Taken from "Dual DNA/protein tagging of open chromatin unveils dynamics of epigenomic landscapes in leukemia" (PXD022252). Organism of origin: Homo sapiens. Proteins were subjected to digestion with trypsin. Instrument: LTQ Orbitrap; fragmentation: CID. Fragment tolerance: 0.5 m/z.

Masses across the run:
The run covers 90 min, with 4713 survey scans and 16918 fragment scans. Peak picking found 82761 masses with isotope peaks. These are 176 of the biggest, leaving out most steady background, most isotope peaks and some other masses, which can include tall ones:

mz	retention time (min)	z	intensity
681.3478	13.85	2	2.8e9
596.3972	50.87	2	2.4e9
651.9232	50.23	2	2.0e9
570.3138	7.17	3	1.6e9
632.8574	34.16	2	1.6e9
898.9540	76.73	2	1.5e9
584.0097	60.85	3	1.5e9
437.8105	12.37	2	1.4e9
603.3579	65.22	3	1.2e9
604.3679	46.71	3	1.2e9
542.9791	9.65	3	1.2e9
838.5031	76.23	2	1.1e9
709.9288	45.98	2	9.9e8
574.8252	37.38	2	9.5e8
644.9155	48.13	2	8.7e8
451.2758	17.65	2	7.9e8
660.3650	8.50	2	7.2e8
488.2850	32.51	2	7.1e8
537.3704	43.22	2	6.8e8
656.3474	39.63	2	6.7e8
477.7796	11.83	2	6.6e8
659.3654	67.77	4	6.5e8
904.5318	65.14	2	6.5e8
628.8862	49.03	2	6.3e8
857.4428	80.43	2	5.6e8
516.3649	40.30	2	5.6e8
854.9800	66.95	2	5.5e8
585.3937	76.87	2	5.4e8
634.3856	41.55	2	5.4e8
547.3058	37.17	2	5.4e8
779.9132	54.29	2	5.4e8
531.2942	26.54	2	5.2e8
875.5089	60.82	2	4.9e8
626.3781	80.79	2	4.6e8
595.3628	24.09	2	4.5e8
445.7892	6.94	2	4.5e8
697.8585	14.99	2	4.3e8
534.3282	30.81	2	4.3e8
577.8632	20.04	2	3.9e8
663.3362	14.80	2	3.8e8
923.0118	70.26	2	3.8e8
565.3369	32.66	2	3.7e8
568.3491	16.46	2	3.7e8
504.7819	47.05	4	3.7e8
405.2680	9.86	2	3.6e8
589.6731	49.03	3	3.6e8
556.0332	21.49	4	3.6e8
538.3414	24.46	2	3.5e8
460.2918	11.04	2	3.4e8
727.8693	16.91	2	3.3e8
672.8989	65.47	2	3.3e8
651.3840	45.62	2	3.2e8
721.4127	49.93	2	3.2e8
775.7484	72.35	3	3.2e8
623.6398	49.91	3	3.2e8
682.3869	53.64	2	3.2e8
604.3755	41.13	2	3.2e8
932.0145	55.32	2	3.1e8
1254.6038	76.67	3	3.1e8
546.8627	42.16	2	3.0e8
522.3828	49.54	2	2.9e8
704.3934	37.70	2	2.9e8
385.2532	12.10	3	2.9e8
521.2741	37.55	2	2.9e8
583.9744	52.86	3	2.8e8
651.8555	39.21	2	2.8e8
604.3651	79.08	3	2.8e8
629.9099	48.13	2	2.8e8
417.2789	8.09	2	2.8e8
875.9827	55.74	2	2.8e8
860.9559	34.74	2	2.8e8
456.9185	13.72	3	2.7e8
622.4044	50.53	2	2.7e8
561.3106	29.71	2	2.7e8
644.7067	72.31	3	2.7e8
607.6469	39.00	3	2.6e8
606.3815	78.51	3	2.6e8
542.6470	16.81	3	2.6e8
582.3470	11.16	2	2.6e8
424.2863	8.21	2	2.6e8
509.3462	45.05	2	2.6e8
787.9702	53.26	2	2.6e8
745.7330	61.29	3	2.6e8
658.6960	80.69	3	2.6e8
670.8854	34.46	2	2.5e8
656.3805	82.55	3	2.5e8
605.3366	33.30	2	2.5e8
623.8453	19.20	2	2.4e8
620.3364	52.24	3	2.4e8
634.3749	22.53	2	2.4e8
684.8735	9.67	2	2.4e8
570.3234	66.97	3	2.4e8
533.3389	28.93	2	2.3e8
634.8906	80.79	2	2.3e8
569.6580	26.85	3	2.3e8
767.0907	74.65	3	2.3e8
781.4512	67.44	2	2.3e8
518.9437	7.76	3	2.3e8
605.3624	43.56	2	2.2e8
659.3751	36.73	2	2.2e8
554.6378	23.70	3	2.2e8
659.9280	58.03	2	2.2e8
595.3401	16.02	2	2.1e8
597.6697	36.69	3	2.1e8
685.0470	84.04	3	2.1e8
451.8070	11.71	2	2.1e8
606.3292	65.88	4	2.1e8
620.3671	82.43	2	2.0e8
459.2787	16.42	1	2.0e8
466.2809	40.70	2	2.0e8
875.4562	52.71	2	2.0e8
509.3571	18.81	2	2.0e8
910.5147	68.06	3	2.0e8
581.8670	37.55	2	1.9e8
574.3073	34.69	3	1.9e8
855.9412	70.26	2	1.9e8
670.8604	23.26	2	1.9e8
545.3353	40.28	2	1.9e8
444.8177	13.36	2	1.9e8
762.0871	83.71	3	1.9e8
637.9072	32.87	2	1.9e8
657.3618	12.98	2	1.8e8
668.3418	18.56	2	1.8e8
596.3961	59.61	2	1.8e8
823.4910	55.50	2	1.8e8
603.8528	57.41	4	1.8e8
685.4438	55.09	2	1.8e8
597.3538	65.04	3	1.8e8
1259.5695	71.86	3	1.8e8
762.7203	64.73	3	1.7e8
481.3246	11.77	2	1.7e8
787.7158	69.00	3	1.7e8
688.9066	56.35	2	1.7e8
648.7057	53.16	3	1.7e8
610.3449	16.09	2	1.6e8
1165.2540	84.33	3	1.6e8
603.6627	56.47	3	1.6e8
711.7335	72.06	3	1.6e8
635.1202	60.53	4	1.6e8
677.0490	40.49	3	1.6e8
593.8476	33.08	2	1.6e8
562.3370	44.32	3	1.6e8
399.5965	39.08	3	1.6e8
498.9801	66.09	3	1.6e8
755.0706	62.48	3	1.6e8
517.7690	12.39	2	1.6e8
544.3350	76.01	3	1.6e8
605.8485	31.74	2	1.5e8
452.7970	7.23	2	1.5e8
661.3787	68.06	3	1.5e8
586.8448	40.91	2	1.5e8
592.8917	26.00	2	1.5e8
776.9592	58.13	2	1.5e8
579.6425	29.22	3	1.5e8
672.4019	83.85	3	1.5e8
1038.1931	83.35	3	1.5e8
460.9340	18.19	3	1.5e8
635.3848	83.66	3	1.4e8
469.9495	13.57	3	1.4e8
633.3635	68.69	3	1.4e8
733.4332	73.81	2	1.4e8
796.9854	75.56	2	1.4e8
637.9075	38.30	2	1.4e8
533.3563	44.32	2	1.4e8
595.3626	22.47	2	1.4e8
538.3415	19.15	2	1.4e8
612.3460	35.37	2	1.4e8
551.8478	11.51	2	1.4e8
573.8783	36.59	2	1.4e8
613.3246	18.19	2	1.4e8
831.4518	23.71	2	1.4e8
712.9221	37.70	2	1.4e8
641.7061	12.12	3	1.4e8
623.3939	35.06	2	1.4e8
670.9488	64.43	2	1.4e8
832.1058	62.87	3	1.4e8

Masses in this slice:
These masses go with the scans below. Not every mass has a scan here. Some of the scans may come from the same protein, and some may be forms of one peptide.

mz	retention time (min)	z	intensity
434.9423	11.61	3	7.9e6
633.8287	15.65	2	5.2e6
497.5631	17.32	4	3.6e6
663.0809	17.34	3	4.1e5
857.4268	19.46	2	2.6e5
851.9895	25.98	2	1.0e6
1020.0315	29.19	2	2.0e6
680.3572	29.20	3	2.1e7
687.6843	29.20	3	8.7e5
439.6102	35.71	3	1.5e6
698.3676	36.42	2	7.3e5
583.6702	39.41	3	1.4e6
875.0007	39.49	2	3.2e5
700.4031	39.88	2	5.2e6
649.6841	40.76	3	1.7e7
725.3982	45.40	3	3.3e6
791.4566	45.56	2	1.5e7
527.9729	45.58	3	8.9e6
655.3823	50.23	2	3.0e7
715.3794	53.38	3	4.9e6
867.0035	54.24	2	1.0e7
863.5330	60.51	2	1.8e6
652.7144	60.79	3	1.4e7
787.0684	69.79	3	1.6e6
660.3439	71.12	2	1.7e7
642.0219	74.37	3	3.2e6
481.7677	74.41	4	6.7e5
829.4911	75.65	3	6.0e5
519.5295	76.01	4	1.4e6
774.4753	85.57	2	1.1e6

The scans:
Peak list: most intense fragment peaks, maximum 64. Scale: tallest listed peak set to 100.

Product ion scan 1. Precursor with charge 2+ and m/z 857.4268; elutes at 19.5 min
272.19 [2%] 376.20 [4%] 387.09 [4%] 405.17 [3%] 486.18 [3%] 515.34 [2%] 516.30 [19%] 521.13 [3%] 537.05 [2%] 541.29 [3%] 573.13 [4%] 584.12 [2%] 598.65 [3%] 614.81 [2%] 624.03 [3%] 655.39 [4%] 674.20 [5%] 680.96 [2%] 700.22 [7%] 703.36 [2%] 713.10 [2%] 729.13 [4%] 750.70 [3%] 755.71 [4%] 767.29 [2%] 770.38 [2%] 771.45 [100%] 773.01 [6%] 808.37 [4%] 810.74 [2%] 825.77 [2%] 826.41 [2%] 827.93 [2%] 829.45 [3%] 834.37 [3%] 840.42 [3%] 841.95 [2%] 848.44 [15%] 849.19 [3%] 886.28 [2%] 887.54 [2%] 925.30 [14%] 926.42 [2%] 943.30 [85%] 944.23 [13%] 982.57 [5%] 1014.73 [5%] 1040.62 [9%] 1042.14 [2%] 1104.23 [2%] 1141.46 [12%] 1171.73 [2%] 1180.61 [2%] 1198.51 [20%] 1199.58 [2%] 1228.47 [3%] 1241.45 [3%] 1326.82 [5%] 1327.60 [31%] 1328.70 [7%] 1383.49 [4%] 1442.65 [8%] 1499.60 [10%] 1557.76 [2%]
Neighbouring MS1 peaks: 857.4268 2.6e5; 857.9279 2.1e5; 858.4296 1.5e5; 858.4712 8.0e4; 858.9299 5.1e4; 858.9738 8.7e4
Explained peaks: y3 (272.19), y4 (387.09), y5 (486.18), b3 (516.30), y6 (573.13), y7 (674.20), b5 (700.22), b6 (771.45), a7 (840.42), p-H2O²⁺ (848.44), b8 (925.30), y10 (943.30), y10 M+1 (944.23), b9 (1040.62), b10 (1141.46), y13 (1198.51), y13 M+1 (1199.58), b11 (1228.47), b12 (1327.60), b12 M+1 (1328.70), y15 (1383.49), b13 (1442.65), b14 (1499.60)
Call: [+229.1629]-TGQPSAPGDTSVN[+0.9840]GPV
Probability correct: 0.98
Close rivals: none in contention
From: Serine/threonine-protein phosphatase 6 regulatory subunit 3 (PPP6R3, Q5H9R7)

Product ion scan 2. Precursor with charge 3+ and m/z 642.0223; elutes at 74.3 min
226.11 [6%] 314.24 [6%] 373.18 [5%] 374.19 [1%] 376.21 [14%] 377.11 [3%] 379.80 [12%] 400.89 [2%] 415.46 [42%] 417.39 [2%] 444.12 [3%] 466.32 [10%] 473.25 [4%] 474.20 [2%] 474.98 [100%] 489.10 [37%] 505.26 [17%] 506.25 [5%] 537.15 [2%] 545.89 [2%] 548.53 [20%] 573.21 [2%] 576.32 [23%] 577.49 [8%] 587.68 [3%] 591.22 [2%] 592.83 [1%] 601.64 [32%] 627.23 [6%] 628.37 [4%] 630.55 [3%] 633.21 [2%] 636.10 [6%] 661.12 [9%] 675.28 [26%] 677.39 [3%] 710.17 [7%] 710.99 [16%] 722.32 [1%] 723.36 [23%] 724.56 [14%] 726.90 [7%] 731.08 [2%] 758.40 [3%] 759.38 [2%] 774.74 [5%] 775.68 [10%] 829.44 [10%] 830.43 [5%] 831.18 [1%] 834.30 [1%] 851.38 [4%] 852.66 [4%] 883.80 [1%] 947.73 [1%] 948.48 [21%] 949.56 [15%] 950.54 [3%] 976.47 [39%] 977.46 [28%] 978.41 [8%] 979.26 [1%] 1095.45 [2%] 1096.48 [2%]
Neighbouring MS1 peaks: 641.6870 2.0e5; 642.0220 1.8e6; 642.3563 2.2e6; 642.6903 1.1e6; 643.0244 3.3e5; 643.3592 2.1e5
Explained peaks: b3²⁺ (314.24), y1 (376.21), b4²⁺ (379.80), b5²⁺ (415.46), y6²⁺ (474.98), b6²⁺ (489.10), y2 (505.26), y2 M+1 (506.25), b7²⁺ (537.15), y7²⁺ (548.53), y3 (576.32), y3 M+1 (577.49), b8²⁺ (601.64), b3 (627.23), b9²⁺ (675.28), y4 (723.36), y4 M+1 (724.56), b4 (758.40), b5 (829.44), b5 M+1 (830.43), y5 (851.38), y6 (948.48), y6 M+1 (949.56), b6 (976.47), b6 M+1 (977.46)
Call: [+229.1629]-FLHMAFPQFAEK[+229.1629]
Probability correct: 0.99
Close rivals: none in contention
From: Ubiquitin carboxyl-terminal hydrolase 14 (USP14, P54578)

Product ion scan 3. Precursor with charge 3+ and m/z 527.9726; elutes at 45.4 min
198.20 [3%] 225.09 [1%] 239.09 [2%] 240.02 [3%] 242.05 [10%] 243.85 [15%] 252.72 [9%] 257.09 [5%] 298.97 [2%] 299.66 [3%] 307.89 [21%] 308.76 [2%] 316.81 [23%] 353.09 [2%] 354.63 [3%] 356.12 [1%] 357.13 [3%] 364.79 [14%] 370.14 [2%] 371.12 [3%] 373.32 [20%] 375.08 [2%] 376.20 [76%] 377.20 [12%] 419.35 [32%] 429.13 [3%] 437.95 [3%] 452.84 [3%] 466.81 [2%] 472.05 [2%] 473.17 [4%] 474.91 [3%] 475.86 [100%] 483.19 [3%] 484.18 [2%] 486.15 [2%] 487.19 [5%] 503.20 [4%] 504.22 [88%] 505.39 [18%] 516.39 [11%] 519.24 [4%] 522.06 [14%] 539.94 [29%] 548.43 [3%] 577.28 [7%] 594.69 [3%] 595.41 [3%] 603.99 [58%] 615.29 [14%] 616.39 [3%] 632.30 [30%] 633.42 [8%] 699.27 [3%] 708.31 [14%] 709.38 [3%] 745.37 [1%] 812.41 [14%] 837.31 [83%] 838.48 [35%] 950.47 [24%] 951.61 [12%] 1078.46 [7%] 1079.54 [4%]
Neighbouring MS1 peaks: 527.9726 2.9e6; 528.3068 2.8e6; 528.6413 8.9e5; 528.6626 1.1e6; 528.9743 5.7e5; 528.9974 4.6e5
Explained peaks: y2²⁺ (252.72), y3²⁺ (316.81), b4²⁺ (354.63), y4²⁺ (373.32), y1 (376.20), y1 M+1 (377.20), b5²⁺ (419.35), b6-H2O²⁺ (466.81), b6²⁺ (475.86), y2-NH3 (487.19), y6²⁺ (503.20), y2 (504.22), y2 M+1 (505.39), p-H2O³⁺ (522.06), b7²⁺ (539.94), b3 (577.28), b8²⁺ (603.99), y3-NH3 (615.29), y3-NH3 M+1 (616.39), y3 (632.30), y3 M+1 (633.42), b4 (708.31), b4 M+1 (709.38), y4 (745.37), b5 (837.31), b5 M+1 (838.48), b6 (950.47), b6 M+1 (951.61), b7 (1078.46), b7 M+1 (1079.54)
Call: [+229.1629]-LAYMELQQK[+229.1629]
Probability correct: 0.99
Close rivals: none in contention
From: Centromere protein F (CENPF, P49454)

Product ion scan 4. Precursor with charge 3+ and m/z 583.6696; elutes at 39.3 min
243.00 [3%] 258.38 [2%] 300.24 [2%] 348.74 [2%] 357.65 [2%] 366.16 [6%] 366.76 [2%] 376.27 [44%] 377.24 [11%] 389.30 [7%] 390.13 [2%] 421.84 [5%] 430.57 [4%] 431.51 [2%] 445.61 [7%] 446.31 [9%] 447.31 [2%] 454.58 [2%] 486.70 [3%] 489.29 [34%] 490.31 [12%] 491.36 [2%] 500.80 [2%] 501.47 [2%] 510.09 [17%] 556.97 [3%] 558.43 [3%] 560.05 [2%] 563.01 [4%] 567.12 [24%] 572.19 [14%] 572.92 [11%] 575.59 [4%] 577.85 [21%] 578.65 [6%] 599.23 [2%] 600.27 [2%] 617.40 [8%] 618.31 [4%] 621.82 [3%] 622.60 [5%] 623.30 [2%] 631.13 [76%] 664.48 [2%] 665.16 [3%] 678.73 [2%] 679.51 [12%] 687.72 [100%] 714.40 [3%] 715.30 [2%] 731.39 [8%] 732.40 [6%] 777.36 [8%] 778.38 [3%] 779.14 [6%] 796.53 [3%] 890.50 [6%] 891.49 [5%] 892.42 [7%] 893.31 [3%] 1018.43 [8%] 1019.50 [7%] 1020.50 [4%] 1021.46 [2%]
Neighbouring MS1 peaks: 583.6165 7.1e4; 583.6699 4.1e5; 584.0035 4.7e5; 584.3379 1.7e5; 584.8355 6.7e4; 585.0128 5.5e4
Explained peaks: y4²⁺ (366.16), y1 (376.27), y1 M+1 (377.24), b5²⁺ (389.30), y6²⁺ (486.70), y2 (489.29), y2 M+1 (490.31), b7²⁺ (510.09), b8²⁺ (567.12), p-H2O³⁺ (577.85), y3 (617.40), y3 M+1 (618.31), b9-H2O²⁺ (621.82), b9²⁺ (631.13), b10²⁺ (687.72), y4-NH3 (714.40), y4-NH3 M+1 (715.30), y4 (731.39), b5 (777.36), b5 M+1 (778.38), b6 (890.50), b7 (1018.43)
Call: [+229.1629]-TAVEM[+15.9949]LQNQLK[+229.1629]
Probability correct: 0.99
Close rivals: none in contention
From: Centromere protein F (CENPF, P49454)

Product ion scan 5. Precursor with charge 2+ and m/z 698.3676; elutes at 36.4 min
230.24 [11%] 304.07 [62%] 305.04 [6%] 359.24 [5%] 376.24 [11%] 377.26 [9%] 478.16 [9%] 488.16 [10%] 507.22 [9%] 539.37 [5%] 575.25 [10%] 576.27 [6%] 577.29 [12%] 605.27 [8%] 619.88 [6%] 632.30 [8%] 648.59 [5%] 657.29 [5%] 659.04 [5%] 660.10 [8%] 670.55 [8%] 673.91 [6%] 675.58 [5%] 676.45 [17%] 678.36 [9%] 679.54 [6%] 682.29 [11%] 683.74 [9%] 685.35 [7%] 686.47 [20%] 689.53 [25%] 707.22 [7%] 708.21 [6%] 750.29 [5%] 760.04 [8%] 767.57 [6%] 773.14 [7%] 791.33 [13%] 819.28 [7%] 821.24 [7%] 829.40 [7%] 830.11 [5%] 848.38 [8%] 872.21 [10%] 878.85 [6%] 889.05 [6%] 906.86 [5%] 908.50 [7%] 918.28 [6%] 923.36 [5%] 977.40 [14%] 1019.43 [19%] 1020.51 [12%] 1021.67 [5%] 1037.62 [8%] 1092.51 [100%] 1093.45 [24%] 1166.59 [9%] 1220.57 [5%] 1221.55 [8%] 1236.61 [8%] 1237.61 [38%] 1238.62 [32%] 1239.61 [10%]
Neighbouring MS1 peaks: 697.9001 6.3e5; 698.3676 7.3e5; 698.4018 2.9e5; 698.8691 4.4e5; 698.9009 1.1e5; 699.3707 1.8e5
Explained peaks: y2 (304.07), b2 (478.16), b3 (577.29), y5 (605.27), b4 (678.36), p-H2O²⁺ (689.53), b5 (791.33), y7 (819.28), b6 (848.38), y8 (918.28), b7 (977.40), y9 (1019.43), y9 M+1 (1020.51), b8 (1092.51), b8 M+1 (1093.45), b9 (1221.55)
Call: [+229.1629]-FTVTIGEDER
Probability correct: 0.99
Close rivals: none in contention
From: Zinc finger CCCH domain-containing protein 18 (ZC3H18, Q86VM9)

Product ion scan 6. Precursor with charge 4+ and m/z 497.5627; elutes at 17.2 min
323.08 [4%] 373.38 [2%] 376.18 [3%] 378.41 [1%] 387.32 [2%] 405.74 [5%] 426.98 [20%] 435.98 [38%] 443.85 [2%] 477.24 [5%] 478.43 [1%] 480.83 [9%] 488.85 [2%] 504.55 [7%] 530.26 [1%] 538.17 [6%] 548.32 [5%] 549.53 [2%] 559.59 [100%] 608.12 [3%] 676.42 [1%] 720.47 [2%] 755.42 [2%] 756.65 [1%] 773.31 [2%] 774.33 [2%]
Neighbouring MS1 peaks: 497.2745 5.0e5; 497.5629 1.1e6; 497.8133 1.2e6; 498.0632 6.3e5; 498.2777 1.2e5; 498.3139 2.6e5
Explained peaks: y1 (376.18), b4²⁺ or y6-H2O²⁺ (426.98), y6²⁺ (435.98), y2 (477.24), y2 M+1 (478.43), y3 (548.32), b7²⁺ (559.59), y5 (773.31)
Call: [+229.1629]-K[+229.1629]PAPPPAPPQATK[+229.1629]
Probability correct: 0.99
Close rivals: none in contention
From: Zinc finger CCCH domain-containing protein 18 (ZC3H18, Q86VM9)

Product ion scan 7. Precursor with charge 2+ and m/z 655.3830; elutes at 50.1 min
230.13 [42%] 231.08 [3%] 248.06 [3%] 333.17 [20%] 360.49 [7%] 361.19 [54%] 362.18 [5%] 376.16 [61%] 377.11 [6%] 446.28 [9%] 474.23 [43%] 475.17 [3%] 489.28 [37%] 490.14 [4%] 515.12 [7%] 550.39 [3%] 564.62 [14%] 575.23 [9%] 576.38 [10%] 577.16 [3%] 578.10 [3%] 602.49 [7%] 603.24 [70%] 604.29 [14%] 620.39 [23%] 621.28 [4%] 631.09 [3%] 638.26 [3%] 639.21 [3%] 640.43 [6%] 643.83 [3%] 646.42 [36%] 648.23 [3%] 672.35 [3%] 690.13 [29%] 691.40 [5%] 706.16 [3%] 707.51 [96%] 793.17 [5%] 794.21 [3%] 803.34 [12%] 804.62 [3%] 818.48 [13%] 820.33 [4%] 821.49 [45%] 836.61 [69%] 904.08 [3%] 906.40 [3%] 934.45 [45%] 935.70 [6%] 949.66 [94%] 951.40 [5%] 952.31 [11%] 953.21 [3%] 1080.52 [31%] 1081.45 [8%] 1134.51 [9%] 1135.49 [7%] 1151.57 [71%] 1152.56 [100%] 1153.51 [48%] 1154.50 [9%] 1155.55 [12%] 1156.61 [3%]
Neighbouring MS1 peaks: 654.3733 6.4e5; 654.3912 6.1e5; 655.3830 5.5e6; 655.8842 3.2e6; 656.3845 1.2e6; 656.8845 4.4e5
Explained peaks: a1 (333.17), b1 (361.19), b1 M+1 (362.18), y1 (376.16), y1 M+1 (377.11), a2 (446.28), b2 (474.23), b2 M+1 (475.17), y2 (489.28), y2 M+1 (490.14), a3 (575.23), b3 (603.24), b3 M+1 (604.29), p-H2O²⁺ (646.42), y4 (707.51), b5-H2O (803.34), y5-H2O (818.48), b5 (821.49), y5 (836.61), b6 (934.45), y6 (949.66)
Call: [+229.1629]-MLEAM[+15.9949]IK[+229.1629]
Probability correct: 0.95
Close rivals: none in contention
From: MICAL-like protein 1 (MICALL1, Q8N3F8)

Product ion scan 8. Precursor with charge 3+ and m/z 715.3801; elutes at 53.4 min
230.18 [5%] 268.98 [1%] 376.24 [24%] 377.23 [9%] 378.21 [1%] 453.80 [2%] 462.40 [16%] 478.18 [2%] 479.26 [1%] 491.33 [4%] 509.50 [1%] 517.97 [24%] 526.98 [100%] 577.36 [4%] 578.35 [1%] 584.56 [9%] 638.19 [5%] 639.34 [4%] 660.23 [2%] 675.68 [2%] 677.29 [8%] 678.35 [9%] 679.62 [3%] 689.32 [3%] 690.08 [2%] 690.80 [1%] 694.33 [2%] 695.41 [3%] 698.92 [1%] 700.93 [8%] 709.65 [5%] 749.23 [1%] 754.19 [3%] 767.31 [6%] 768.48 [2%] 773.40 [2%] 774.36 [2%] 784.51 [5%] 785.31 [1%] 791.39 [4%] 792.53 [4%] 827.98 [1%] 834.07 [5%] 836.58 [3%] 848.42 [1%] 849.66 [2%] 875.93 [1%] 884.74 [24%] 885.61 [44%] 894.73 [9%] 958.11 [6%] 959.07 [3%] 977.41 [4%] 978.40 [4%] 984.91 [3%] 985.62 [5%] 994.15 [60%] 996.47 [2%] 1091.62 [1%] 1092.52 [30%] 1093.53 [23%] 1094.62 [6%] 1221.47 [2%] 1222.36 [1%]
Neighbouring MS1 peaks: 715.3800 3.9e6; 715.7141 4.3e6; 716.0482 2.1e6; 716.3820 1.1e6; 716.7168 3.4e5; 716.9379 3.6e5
Compared with scan 5, the neutral mass is about 748.40 Da heavier. Recurring here: scan 5's b2, b3, b4, b5, b7 and b8.
Explained peaks: y1 (376.24), y5²⁺ (462.40), b2 (478.18), y2 (491.33), y6²⁺ (526.98), b3 (577.36), b3 M+1 (578.35), y3 (638.19), y9²⁺ (677.29), b4 (678.35), b10²⁺ (689.32), y4 (767.31), y4 M+1 (768.48), b5-H2O (773.40), y11²⁺ (784.51), b5 (791.39), y12²⁺ (834.07), y13²⁺ or b13²⁺ (884.74), b7 (977.41), b8 (1092.52), b8 M+1 (1093.53)
Call: [+229.1629]-FTVTIGEDEREFDK[+229.1629]
Probability correct: 0.99
Close rivals: none in contention
From: Zinc finger CCCH domain-containing protein 18 (ZC3H18, Q86VM9)

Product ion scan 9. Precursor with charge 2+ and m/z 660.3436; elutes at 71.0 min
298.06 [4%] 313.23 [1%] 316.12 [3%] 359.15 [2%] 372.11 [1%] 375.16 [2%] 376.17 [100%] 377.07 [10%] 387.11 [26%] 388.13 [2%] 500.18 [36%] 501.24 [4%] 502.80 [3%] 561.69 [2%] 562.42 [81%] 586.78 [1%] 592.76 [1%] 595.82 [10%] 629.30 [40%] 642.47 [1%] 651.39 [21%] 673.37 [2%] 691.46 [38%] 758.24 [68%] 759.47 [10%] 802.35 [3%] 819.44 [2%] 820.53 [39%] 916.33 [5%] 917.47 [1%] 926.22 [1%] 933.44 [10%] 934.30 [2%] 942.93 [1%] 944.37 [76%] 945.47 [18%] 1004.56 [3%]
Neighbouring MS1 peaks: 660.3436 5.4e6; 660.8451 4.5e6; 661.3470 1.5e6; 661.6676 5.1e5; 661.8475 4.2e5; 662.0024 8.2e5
Explained peaks: b2-H2O (298.06), b2 (316.12), y1 (376.17), y1 M+1 (377.07), b3 (387.11), b3 M+1 (388.13), b4 (500.18), b4 M+1 (501.24), y6²⁺ (502.80), y2 (562.42), y7²⁺ (595.82), b5 (629.30), p-H2O²⁺ (651.39), y3 (691.46), b6 (758.24), y4-H2O (802.35), y4 (820.53), y5 (933.44), y5 M+1 (934.30), b7 (944.37), b7 M+1 (945.47), y6 (1004.56)
Call: [+42.0106]-SWALEEWK[+229.1629]
Probability correct: 0.99
Close rivals: none in contention
From: Centromere protein F (CENPF, P49454)

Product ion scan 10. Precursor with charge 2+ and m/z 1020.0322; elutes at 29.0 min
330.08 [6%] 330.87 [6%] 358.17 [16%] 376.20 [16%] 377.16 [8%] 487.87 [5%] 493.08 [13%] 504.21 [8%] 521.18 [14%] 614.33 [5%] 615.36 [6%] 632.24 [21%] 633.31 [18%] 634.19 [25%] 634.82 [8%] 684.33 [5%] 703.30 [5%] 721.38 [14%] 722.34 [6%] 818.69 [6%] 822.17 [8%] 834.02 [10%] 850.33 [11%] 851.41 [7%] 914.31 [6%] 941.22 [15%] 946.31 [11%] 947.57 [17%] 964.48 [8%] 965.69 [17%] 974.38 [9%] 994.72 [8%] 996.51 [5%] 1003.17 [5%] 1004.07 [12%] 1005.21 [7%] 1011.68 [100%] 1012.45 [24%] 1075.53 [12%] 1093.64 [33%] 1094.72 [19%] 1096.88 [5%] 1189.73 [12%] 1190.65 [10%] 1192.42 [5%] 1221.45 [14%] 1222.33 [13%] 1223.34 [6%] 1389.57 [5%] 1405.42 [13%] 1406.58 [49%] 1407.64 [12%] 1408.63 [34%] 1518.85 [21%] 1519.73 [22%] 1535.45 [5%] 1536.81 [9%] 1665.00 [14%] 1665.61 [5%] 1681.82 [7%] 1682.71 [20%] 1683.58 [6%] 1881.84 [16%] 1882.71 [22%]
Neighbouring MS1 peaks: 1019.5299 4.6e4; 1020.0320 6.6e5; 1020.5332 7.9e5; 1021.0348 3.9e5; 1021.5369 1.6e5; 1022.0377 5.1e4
Explained peaks: a1 (330.08), b1 (358.17), y1 (376.20), a2 (493.08), b2 (521.18), y3-H2O (614.33), y3-NH3 (615.36), y3 (632.24), b3 (634.19), b4 (721.38), b4 M+1 (722.34), b5 (850.33), b5 M+1 (851.41), y5 or b6-H2O (946.31), b6-NH3 (947.57), b6 (964.48), y6 (1075.53), b7 (1093.64), b7 M+1 (1094.72), y7 (1189.73), y7 M+1 (1190.65), b8 (1221.45), b8 M+1 (1222.33), b9-H2O (1389.57), y9 (1405.42), y10 (1518.85), y10 M+1 (1519.73), b10 (1535.45), y11 (1681.82)
Call: [+229.1629]-QYLSENEQWQQK[+229.1629]
Probability correct: 0.99
Close rivals: none in contention
From: Centromere protein F (CENPF, P49454)

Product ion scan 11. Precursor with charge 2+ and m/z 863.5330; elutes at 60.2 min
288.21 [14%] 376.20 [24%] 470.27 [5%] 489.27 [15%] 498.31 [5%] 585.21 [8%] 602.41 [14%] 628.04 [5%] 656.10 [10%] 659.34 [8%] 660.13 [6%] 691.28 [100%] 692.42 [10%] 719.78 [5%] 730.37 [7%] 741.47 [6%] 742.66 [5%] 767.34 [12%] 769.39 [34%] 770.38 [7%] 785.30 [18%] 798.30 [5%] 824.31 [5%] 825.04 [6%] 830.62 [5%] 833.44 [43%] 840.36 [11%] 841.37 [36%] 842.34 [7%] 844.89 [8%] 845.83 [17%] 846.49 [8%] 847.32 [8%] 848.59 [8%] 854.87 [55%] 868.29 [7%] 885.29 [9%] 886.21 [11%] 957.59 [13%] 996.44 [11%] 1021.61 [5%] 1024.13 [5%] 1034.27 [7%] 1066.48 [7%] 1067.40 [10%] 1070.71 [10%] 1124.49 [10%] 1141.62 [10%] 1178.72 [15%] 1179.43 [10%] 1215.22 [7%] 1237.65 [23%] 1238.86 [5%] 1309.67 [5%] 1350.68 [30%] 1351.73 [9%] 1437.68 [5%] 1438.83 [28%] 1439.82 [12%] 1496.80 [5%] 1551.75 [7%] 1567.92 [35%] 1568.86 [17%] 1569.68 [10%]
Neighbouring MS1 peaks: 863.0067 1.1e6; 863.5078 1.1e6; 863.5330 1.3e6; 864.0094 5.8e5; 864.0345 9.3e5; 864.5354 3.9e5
Explained peaks: y1 (376.20), a3 (470.27), y2 (489.27), b3 (498.31), b4 (585.21), y3 (602.41), y4 (730.37), a6 (741.47), b6 (769.39), b6 M+1 (770.38), a7 or y5-H2O (840.36), p-H2O²⁺ (854.87), y6 (957.59), b8 (996.44), y7 (1070.71), b9 (1124.49), y8 (1141.62), b10 (1237.65), b11 (1350.68), b11 M+1 (1351.73), y11 (1439.82)
Call: [+229.1629]-GPNSALVQQLIK[+229.1629]
Probability correct: 0.99
Close rivals: none in contention
From: Serine/threonine-protein phosphatase 6 regulatory subunit 3 (PPP6R3, Q5H9R7)

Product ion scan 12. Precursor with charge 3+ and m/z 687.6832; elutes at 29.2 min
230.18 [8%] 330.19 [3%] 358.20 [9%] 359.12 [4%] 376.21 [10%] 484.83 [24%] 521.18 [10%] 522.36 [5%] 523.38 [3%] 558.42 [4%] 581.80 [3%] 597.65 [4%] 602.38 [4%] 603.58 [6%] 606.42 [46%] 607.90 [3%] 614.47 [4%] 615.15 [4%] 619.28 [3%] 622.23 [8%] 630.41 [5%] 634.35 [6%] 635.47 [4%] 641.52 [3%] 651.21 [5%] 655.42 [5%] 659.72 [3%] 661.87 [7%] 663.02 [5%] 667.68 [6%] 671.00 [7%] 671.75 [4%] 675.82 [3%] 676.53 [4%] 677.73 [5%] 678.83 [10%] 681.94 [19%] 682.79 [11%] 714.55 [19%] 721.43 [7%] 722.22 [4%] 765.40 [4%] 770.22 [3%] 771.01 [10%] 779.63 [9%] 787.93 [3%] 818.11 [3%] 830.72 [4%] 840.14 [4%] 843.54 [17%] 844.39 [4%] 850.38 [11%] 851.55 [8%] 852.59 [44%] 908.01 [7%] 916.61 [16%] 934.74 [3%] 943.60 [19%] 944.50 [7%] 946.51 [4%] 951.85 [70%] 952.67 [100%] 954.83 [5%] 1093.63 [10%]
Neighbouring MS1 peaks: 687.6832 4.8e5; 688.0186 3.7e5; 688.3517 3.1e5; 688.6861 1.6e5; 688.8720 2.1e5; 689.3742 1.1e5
Explained peaks: none made
Call: none found

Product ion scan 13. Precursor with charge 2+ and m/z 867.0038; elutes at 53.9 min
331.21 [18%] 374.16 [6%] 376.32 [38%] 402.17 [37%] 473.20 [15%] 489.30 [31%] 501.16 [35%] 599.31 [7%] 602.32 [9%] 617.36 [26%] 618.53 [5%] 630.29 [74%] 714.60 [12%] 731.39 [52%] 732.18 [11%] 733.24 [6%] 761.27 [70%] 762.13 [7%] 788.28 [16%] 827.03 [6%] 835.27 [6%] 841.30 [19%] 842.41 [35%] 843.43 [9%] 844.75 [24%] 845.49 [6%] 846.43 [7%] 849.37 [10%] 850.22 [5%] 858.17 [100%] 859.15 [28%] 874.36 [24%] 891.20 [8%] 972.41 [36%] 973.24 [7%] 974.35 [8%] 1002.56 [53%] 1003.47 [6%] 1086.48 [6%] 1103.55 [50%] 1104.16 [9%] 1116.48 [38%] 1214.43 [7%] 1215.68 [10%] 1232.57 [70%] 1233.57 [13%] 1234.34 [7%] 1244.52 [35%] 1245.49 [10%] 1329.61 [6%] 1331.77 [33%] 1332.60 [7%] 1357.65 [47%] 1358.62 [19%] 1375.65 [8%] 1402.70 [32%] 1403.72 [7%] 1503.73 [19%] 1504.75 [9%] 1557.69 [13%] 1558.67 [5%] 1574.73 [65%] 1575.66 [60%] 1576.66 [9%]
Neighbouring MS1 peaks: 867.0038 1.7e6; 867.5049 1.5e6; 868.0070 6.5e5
Relative to scan 4, the neutral mass is about 15.99 Da lighter. The peaks in common include that scan's y1, y2, y3 and y4. Shifted by that mass: that scan's b5 to 761.27, b6 to 874.36, b7 to 1002.56.
Explained peaks: b1 (331.21), a2 (374.16), y1 (376.32), b2 (402.17), a3 (473.20), y2 (489.30), b3 (501.16), y3-H2O (599.31), a4 (602.32), y3 (617.36), y3 M+1 (618.53), b4 (630.29), y4 (731.39), b5 (761.27), b5 M+1 (762.13), y5-NH3 (842.41), y5-NH3 M+1 (843.43), a6 (846.43), p-H2O²⁺ (858.17), b6 (874.36), y6 (972.41), y6 M+1 (973.24), b7 (1002.56), b7 M+1 (1003.47), y7-NH3 (1086.48), y7 (1103.55), b8 (1116.48), y8 (1232.57), y8 M+1 (1233.57), b9 (1244.52), b9 M+1 (1245.49), a10 (1329.61), y9 (1331.77), y9 M+1 (1332.60), b10 (1357.65), b10 M+1 (1358.62), y10 (1402.70), y10 M+1 (1403.72)
Call: [+229.1629]-TAVEMLQNQLK[+229.1629]
Probability correct: 0.99
Close rivals: none in contention
From: Centromere protein F (CENPF, P49454)

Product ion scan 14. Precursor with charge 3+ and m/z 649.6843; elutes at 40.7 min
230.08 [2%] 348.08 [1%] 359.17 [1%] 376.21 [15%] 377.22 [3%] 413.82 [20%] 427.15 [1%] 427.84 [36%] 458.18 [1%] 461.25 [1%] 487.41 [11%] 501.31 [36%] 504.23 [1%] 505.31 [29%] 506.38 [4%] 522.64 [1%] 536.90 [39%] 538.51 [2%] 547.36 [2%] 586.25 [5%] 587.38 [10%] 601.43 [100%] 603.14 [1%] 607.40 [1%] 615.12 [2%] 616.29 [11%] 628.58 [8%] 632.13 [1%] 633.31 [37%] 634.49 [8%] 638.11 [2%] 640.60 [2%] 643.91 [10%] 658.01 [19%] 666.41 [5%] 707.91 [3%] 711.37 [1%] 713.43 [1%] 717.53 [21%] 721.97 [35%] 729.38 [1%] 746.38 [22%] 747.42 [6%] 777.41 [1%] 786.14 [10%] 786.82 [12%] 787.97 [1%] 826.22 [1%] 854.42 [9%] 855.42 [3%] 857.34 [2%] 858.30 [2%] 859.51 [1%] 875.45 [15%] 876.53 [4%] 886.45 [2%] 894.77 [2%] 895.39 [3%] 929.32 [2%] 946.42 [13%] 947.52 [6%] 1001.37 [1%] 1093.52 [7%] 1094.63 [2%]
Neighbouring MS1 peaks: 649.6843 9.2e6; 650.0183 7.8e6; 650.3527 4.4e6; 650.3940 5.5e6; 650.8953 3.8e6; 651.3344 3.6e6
Explained peaks: y1 (376.21), y1 M+1 (377.22), b5²⁺ (427.84), b6²⁺ (501.31), y2 (505.31), y2 M+1 (506.38), b7²⁺ (536.90), b3 (586.25), b8²⁺ (601.43), y3-NH3 or y8²⁺ (616.29), y3 (633.31), y3 M+1 (634.49), p-H2O³⁺ (643.91), b9²⁺ (658.01), b10²⁺ (721.97), y4 (746.38), y4 M+1 (747.42), b11²⁺ (786.82), b5 (854.42), b5 M+1 (855.42), y5 (875.45), y5 M+1 (876.53), y6 (946.42), y6 M+1 (947.52), y7 (1093.52), y7 M+1 (1094.63)
Call: [+229.1629]-EVQMHFAELQEK[+229.1629]
Probability correct: 0.99
Close rivals: none in contention
From: Centromere protein F (CENPF, P49454)

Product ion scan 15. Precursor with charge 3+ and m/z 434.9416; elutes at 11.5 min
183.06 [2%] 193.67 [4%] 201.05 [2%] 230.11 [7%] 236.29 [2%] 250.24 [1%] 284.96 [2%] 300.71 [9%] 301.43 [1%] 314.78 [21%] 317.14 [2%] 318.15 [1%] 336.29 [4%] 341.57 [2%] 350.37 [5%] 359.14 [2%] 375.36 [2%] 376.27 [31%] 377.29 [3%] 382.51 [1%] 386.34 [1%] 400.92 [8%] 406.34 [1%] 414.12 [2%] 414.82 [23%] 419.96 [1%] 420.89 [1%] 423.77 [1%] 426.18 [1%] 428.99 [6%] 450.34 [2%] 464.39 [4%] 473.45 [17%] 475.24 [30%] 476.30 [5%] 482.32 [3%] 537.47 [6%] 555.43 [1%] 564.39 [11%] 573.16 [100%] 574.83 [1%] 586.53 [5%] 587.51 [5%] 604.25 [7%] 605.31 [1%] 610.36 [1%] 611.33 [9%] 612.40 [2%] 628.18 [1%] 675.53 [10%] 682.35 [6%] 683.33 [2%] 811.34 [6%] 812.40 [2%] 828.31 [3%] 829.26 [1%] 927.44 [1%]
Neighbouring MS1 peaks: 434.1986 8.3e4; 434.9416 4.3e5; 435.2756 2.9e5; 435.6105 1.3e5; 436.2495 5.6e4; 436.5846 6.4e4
Explained peaks: b1²⁺ (193.67), b3²⁺ (314.78), b4²⁺ (350.37), y1 (376.27), y1 M+1 (377.29), b5²⁺ (414.82), p-H2O³⁺ (428.99), y6-H2O²⁺ (450.34), b6²⁺ (464.39), y2 (475.24), y2 M+1 (476.30), b2-NH3 (482.32), y3 (604.25), y3 M+1 (605.31), b3-NH3 (611.33), b3-NH3 M+1 (612.40), y4 (675.53), b4-NH3 (682.35), b4-NH3 M+1 (683.33), b5 (828.31), b5 M+1 (829.26)
Call: [+229.1629]-RLEAEVK[+229.1629]
Probability correct: 0.99
Close rivals: none in contention
From: Centromere protein F (CENPF, P49454)

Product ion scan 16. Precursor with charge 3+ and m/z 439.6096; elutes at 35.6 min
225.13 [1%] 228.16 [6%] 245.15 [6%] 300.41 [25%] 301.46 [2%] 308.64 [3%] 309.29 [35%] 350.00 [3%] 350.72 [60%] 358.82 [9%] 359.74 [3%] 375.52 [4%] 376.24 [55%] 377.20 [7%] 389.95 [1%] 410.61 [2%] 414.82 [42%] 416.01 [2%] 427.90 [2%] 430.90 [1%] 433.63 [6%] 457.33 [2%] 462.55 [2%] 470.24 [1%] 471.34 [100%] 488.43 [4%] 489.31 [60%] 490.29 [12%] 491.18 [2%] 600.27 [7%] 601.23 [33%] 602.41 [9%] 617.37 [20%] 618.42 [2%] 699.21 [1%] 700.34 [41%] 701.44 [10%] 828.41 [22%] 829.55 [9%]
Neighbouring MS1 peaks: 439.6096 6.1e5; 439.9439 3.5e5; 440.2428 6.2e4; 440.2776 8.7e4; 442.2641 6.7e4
Explained peaks: y2²⁺ (245.15), y3²⁺ (309.29), b4²⁺ (350.72), y4²⁺ (358.82), y1 (376.24), y1 M+1 (377.20), b5²⁺ (414.82), p-H2O³⁺ (433.63), b6²⁺ or y2-H2O (471.34), y2 (489.31), y2 M+1 (490.29), y3-NH3 (600.27), b3 (601.23), b3 M+1 (602.41), y3 (617.37), y3 M+1 (618.42), b4 (700.34), b4 M+1 (701.44), b5 (828.41)
Call: [+229.1629]-EELVQIK[+229.1629]
Probability correct: 0.75
Close rivals: [+229.1629]-EEIVQLK[+229.1629] (0.25)
From: Centromere protein F (CENPF, P49454) (or a close relative)

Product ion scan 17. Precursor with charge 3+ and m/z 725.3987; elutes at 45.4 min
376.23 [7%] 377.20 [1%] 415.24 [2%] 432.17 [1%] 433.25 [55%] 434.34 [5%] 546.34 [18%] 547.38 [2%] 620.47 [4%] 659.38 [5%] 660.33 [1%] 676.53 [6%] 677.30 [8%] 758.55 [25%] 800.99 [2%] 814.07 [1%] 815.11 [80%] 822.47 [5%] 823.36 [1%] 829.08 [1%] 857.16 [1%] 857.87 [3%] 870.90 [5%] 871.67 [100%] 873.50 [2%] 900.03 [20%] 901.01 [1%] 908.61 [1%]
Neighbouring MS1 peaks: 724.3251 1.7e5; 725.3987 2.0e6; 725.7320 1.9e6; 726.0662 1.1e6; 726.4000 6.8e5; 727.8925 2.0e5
Explained peaks: y1 (376.23), y1 M+1 (377.20), y2 (433.25), y2 M+1 (434.34), y3 (546.34), y3 M+1 (547.38), b9²⁺ (620.47), y4 (659.38), y4 M+1 (660.33), b10²⁺ (677.30), b11²⁺ (758.55), b12²⁺ (815.11), y5 (822.47), y5 M+1 (823.36), b13²⁺ (871.67), b14²⁺ (900.03)
Call: [+229.1629]-HLNQGTDEDIYLLGK[+229.1629]
Probability correct: 0.90
Close rivals: none in contention
From: Beta-galactoside alpha-2,6-sialyltransferase 1 (ST6GAL1, P15907)

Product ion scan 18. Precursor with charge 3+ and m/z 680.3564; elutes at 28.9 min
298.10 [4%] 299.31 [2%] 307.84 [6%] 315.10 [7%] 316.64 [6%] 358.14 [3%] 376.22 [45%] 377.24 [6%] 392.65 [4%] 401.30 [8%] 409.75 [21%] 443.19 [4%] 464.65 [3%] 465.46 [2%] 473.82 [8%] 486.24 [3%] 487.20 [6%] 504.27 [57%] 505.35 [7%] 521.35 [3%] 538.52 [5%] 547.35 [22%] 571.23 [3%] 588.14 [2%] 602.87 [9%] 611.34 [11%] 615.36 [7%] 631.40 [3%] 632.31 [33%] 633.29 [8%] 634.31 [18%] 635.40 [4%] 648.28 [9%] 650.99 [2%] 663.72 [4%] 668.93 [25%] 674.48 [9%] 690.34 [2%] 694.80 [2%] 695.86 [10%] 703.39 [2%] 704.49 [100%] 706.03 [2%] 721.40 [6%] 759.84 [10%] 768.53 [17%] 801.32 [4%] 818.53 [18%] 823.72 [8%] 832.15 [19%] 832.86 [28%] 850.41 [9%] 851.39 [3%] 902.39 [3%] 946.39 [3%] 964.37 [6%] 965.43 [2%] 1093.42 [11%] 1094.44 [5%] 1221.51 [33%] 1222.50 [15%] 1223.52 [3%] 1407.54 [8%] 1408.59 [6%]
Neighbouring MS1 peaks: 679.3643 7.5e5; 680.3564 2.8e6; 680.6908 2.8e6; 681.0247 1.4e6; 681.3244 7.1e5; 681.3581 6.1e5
The same neutral mass as scan 10, in a different charge state and at about the same time. Shared peaks include scan 10's b3, b4, b5, b6, b7, b8, y1 and y3.
Explained peaks: y3²⁺ (316.64), b1 (358.14), y1 (376.22), y1 M+1 (377.24), y4²⁺ (409.75), y5²⁺ or b6-H2O²⁺ (473.82), y2-H2O (486.24), y2 (504.27), y2 M+1 (505.35), b2 (521.35), b7²⁺ (547.35), b8²⁺ (611.34), y3-NH3 (615.36), y3 (632.31), y3 M+1 (633.29), b3 (634.31), b3 M+1 (635.40), p-H2O³⁺ (674.48), b9²⁺ (704.49), b4 (721.40), y10²⁺ (759.84), b10²⁺ (768.53), y4 (818.53), b5 (850.41), b5 M+1 (851.39), b6 (964.37), b6 M+1 (965.43), b7 (1093.42), b7 M+1 (1094.44), b8 (1221.51), b8 M+1 (1222.50), b9 (1407.54), b9 M+1 (1408.59)
Call: [+229.1629]-QYLSENEQWQQK[+229.1629]
Probability correct: 0.99
Close rivals: none in contention
From: Centromere protein F (CENPF, P49454)

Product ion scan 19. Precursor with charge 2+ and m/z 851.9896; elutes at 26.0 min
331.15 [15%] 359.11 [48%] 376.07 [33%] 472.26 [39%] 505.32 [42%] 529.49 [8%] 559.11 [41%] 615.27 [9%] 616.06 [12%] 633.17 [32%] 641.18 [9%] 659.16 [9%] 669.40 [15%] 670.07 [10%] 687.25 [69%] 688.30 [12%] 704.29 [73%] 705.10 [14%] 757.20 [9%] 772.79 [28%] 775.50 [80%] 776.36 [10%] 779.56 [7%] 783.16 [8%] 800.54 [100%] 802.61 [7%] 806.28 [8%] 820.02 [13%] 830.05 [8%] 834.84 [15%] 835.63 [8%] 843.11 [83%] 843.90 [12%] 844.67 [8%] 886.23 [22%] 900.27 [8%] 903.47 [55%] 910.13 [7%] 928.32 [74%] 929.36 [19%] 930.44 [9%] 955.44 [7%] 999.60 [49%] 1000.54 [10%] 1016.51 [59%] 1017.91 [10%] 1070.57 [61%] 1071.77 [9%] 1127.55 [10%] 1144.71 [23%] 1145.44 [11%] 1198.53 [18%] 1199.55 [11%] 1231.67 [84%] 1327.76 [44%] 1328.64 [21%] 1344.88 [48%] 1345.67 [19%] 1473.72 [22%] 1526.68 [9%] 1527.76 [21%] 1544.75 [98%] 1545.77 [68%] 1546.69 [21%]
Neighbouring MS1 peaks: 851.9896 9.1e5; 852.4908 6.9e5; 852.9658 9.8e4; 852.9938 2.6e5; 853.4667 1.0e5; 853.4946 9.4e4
Explained peaks: a1 (331.15), b1 (359.11), y1 (376.07), b2 (472.26), y2 (505.32), b3 (559.11), y3-H2O (615.27), y3 (633.17), b4-H2O (669.40), b4 (687.25), b4 M+1 (688.30), y4 (704.29), y4 M+1 (705.10), y5 (775.50), y5 M+1 (776.36), b5 (800.54), p-H2O²⁺ (843.11), y6 (903.47), b6 (928.32), b6 M+1 (929.36), b7 (999.60), b7 M+1 (1000.54), y7 (1016.51), b8 (1070.57), y8-NH3 (1127.55), y8 (1144.71), b9 (1198.53), b9 M+1 (1199.55), y9 (1231.67), b10 (1327.76), b10 M+1 (1328.64), y10 (1344.88)
Call: [+229.1629]-ELSQLQAAQEK[+229.1629]
Probability correct: 0.99
Close rivals: none in contention
From: Centromere protein F (CENPF, P49454)

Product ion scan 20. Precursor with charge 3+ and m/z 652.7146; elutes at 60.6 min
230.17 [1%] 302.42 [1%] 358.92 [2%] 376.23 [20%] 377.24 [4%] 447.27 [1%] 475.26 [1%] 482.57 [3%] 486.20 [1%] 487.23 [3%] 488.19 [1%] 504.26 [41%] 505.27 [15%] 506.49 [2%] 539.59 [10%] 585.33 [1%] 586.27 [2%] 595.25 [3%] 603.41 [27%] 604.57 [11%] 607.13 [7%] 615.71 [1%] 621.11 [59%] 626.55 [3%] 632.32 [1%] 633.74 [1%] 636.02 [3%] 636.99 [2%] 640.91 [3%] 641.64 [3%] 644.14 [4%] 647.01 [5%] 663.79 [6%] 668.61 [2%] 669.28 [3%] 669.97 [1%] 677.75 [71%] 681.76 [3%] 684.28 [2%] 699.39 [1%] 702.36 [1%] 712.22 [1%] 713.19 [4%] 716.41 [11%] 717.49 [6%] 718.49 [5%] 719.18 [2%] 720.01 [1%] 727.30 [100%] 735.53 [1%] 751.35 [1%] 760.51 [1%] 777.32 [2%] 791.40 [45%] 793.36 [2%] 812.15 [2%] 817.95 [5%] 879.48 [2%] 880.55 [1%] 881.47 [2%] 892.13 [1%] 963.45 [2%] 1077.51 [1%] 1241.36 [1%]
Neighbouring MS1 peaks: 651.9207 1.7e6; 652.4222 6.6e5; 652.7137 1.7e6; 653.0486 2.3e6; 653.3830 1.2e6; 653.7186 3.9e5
Explained peaks: y1 (376.23), y1 M+1 (377.24), y2-NH3 (487.23), y2-NH3 M+1 (488.19), y2 (504.26), y2 M+1 (505.27), b8²⁺ (539.59), b3 (595.25), y3 (603.41), y3 M+1 (604.57), b9²⁺ (621.11), b10²⁺ (677.75), y4 (716.41), y4 M+1 (717.49), b11²⁺ (727.30), b12²⁺ (791.40), b7 (963.45), b8 (1077.51)
Call: [+229.1629]-HLDPSLANYLVQK[+229.1629]
Probability correct: 0.99
Close rivals: none in contention
From: Histone-lysine N-methyltransferase SUV39H1 (SUV39H1, O43463)

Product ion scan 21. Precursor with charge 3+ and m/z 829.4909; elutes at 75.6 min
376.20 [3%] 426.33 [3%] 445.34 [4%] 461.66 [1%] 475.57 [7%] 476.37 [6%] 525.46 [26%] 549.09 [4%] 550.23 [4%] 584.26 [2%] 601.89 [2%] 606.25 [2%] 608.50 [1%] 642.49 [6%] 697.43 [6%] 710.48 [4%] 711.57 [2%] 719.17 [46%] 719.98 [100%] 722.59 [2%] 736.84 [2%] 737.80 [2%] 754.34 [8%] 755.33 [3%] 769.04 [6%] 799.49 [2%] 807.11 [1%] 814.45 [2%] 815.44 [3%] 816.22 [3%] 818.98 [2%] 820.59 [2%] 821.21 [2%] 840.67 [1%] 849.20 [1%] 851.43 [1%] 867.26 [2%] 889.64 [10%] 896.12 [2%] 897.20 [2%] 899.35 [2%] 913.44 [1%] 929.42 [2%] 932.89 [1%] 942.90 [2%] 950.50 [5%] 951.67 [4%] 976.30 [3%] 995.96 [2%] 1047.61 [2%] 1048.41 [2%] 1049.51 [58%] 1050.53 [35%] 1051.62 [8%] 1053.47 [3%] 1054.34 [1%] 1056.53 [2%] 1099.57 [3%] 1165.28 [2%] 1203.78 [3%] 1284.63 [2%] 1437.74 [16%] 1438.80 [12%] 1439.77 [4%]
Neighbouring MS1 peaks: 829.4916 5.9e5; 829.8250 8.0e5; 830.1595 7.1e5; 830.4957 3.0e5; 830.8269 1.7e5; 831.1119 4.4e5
Explained peaks: y1 (376.20), y6²⁺ (445.34), b9²⁺ (525.46), b4 (584.26), b5 (697.43), y12-H2O²⁺ (710.48), y12²⁺ (719.17), b6 (754.34), b6 M+1 (755.33), y13²⁺ (769.04), b15²⁺ (799.49), b7 (851.43), y6 (889.64), b8 (950.50), b9 (1049.51), b9 M+1 (1050.53), y8 (1099.57), b11 (1203.78), y12 (1437.74), y12 M+1 (1438.80)
Call: [+229.1629]-GSPLLGPVVPGPSPIPSVTEK[+229.1629]
Probability correct: 0.99
Close rivals: none in contention
From: Centromere protein F (CENPF, P49454)

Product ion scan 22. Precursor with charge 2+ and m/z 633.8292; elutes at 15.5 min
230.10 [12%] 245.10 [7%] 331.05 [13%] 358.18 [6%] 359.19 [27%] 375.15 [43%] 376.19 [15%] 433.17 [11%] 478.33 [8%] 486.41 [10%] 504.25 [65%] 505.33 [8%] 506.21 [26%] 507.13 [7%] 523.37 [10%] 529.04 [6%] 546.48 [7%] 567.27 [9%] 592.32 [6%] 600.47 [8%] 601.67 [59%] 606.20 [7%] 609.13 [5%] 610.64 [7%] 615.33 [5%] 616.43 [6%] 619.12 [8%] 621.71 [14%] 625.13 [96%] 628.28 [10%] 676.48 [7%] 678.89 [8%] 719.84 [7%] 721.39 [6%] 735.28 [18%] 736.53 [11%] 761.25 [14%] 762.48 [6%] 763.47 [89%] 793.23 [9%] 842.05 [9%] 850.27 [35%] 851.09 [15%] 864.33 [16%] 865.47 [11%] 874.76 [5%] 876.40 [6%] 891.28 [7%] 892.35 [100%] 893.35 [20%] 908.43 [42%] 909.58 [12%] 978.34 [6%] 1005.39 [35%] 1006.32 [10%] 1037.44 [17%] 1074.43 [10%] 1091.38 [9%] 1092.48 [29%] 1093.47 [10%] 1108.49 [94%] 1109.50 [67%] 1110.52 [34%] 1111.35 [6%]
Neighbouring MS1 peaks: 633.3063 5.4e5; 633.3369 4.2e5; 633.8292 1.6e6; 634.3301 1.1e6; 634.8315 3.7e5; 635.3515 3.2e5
Explained peaks: y2-NH3 (245.10), a1 (331.05), y3-NH3 (358.18), b1 (359.19), y3 (375.15), y3 M+1 (376.19), a2 (478.33), y4 (504.25), y4 M+1 (505.33), b2 (506.21), b2 M+1 (507.13), a3 (606.20), y5-H2O (615.33), p-H2O²⁺ (625.13), a4 (735.28), y6 (761.25), b4 (763.47), a5 (864.33), y7-NH3 (891.28), b5 (892.35), b5 M+1 (893.35), y7 (908.43), y7 M+1 (909.58), b6 (1005.39), b6 M+1 (1006.32), b7-H2O (1074.43), b7 (1092.48), b7 M+1 (1093.47)
Call: [+229.1629]-EFQEELSR
Probability correct: 0.99
Close rivals: none in contention
From: Centromere protein F (CENPF, P49454)

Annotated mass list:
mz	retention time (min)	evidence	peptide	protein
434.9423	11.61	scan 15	[+229.1629]-RLEAEVK[+229.1629]	CENPF
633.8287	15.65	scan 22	[+229.1629]-EFQEELSR	CENPF
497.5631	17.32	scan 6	[+229.1629]-K[+229.1629]PAPPPAPPQATK[+229.1629]	ZC3H18
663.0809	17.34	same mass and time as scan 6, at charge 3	[+229.1629]-K[+229.1629]PAPPPAPPQATK[+229.1629]	ZC3H18
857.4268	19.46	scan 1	[+229.1629]-TGQPSAPGDTSVN[+0.9840]GPV	PPP6R3
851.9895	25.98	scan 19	[+229.1629]-ELSQLQAAQEK[+229.1629]	CENPF
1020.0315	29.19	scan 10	[+229.1629]-QYLSENEQWQQK[+229.1629]	CENPF
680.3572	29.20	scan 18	[+229.1629]-QYLSENEQWQQK[+229.1629]	CENPF
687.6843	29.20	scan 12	no label	-
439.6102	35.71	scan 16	[+229.1629]-EELVQIK[+229.1629] (I or L uncertain)	CENPF (or a close relative)
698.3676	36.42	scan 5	[+229.1629]-FTVTIGEDER	ZC3H18
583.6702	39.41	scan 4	[+229.1629]-TAVEM[+15.9949]LQNQLK[+229.1629]	CENPF
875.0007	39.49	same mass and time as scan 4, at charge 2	[+229.1629]-TAVEM[+15.9949]LQNQLK[+229.1629]	CENPF
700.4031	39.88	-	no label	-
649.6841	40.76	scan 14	[+229.1629]-EVQMHFAELQEK[+229.1629]	CENPF
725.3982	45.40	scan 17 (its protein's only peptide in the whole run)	[+229.1629]-HLNQGTDEDIYLLGK[+229.1629]	ST6GAL1 (rests on one peptide)
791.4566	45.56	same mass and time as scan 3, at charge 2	[+229.1629]-LAYMELQQK[+229.1629]	CENPF
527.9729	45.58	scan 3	[+229.1629]-LAYMELQQK[+229.1629]	CENPF
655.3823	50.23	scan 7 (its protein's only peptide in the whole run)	[+229.1629]-MLEAM[+15.9949]IK[+229.1629]	MICALL1 (rests on one peptide)
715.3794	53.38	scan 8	[+229.1629]-FTVTIGEDEREFDK[+229.1629]	ZC3H18
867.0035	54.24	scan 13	[+229.1629]-TAVEMLQNQLK[+229.1629]	CENPF
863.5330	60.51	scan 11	[+229.1629]-GPNSALVQQLIK[+229.1629]	PPP6R3
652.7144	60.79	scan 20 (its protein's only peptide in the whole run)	[+229.1629]-HLDPSLANYLVQK[+229.1629]	SUV39H1 (rests on one peptide)
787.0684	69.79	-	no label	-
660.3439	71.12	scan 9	[+42.0106]-SWALEEWK[+229.1629]	CENPF
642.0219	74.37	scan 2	[+229.1629]-FLHMAFPQFAEK[+229.1629]	USP14
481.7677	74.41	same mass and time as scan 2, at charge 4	[+229.1629]-FLHMAFPQFAEK[+229.1629]	USP14
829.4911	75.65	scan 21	[+229.1629]-GSPLLGPVVPGPSPIPSVTEK[+229.1629]	CENPF
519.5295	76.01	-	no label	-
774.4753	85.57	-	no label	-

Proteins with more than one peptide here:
- Scans 1 and 11: 2 peptides of Serine/threonine-protein phosphatase 6 regulatory subunit 3 (PPP6R3, Q5H9R7). These scans cover residues 475-486 and 858-873 of its 873 residues.
- Scans 3, 4, 9, 10, 13, 14, 15, 16, 18, 19, 21 and 22: 10 peptides of Centromere protein F (CENPF, P49454). These scans cover residues 2-9, 180-186, 395-402, 698-706, 854-860, 1399-1410, 1601-1612, 2256-2266, 2815-2825 and 2899-2919 of its 3114 residues. 1 of the peptides could also come from a close relative.
- Scans 5, 6 and 8: 3 peptides of Zinc finger CCCH domain-containing protein 18 (ZC3H18, Q86VM9). These scans cover residues 330-343 and 639-651 of its 953 residues.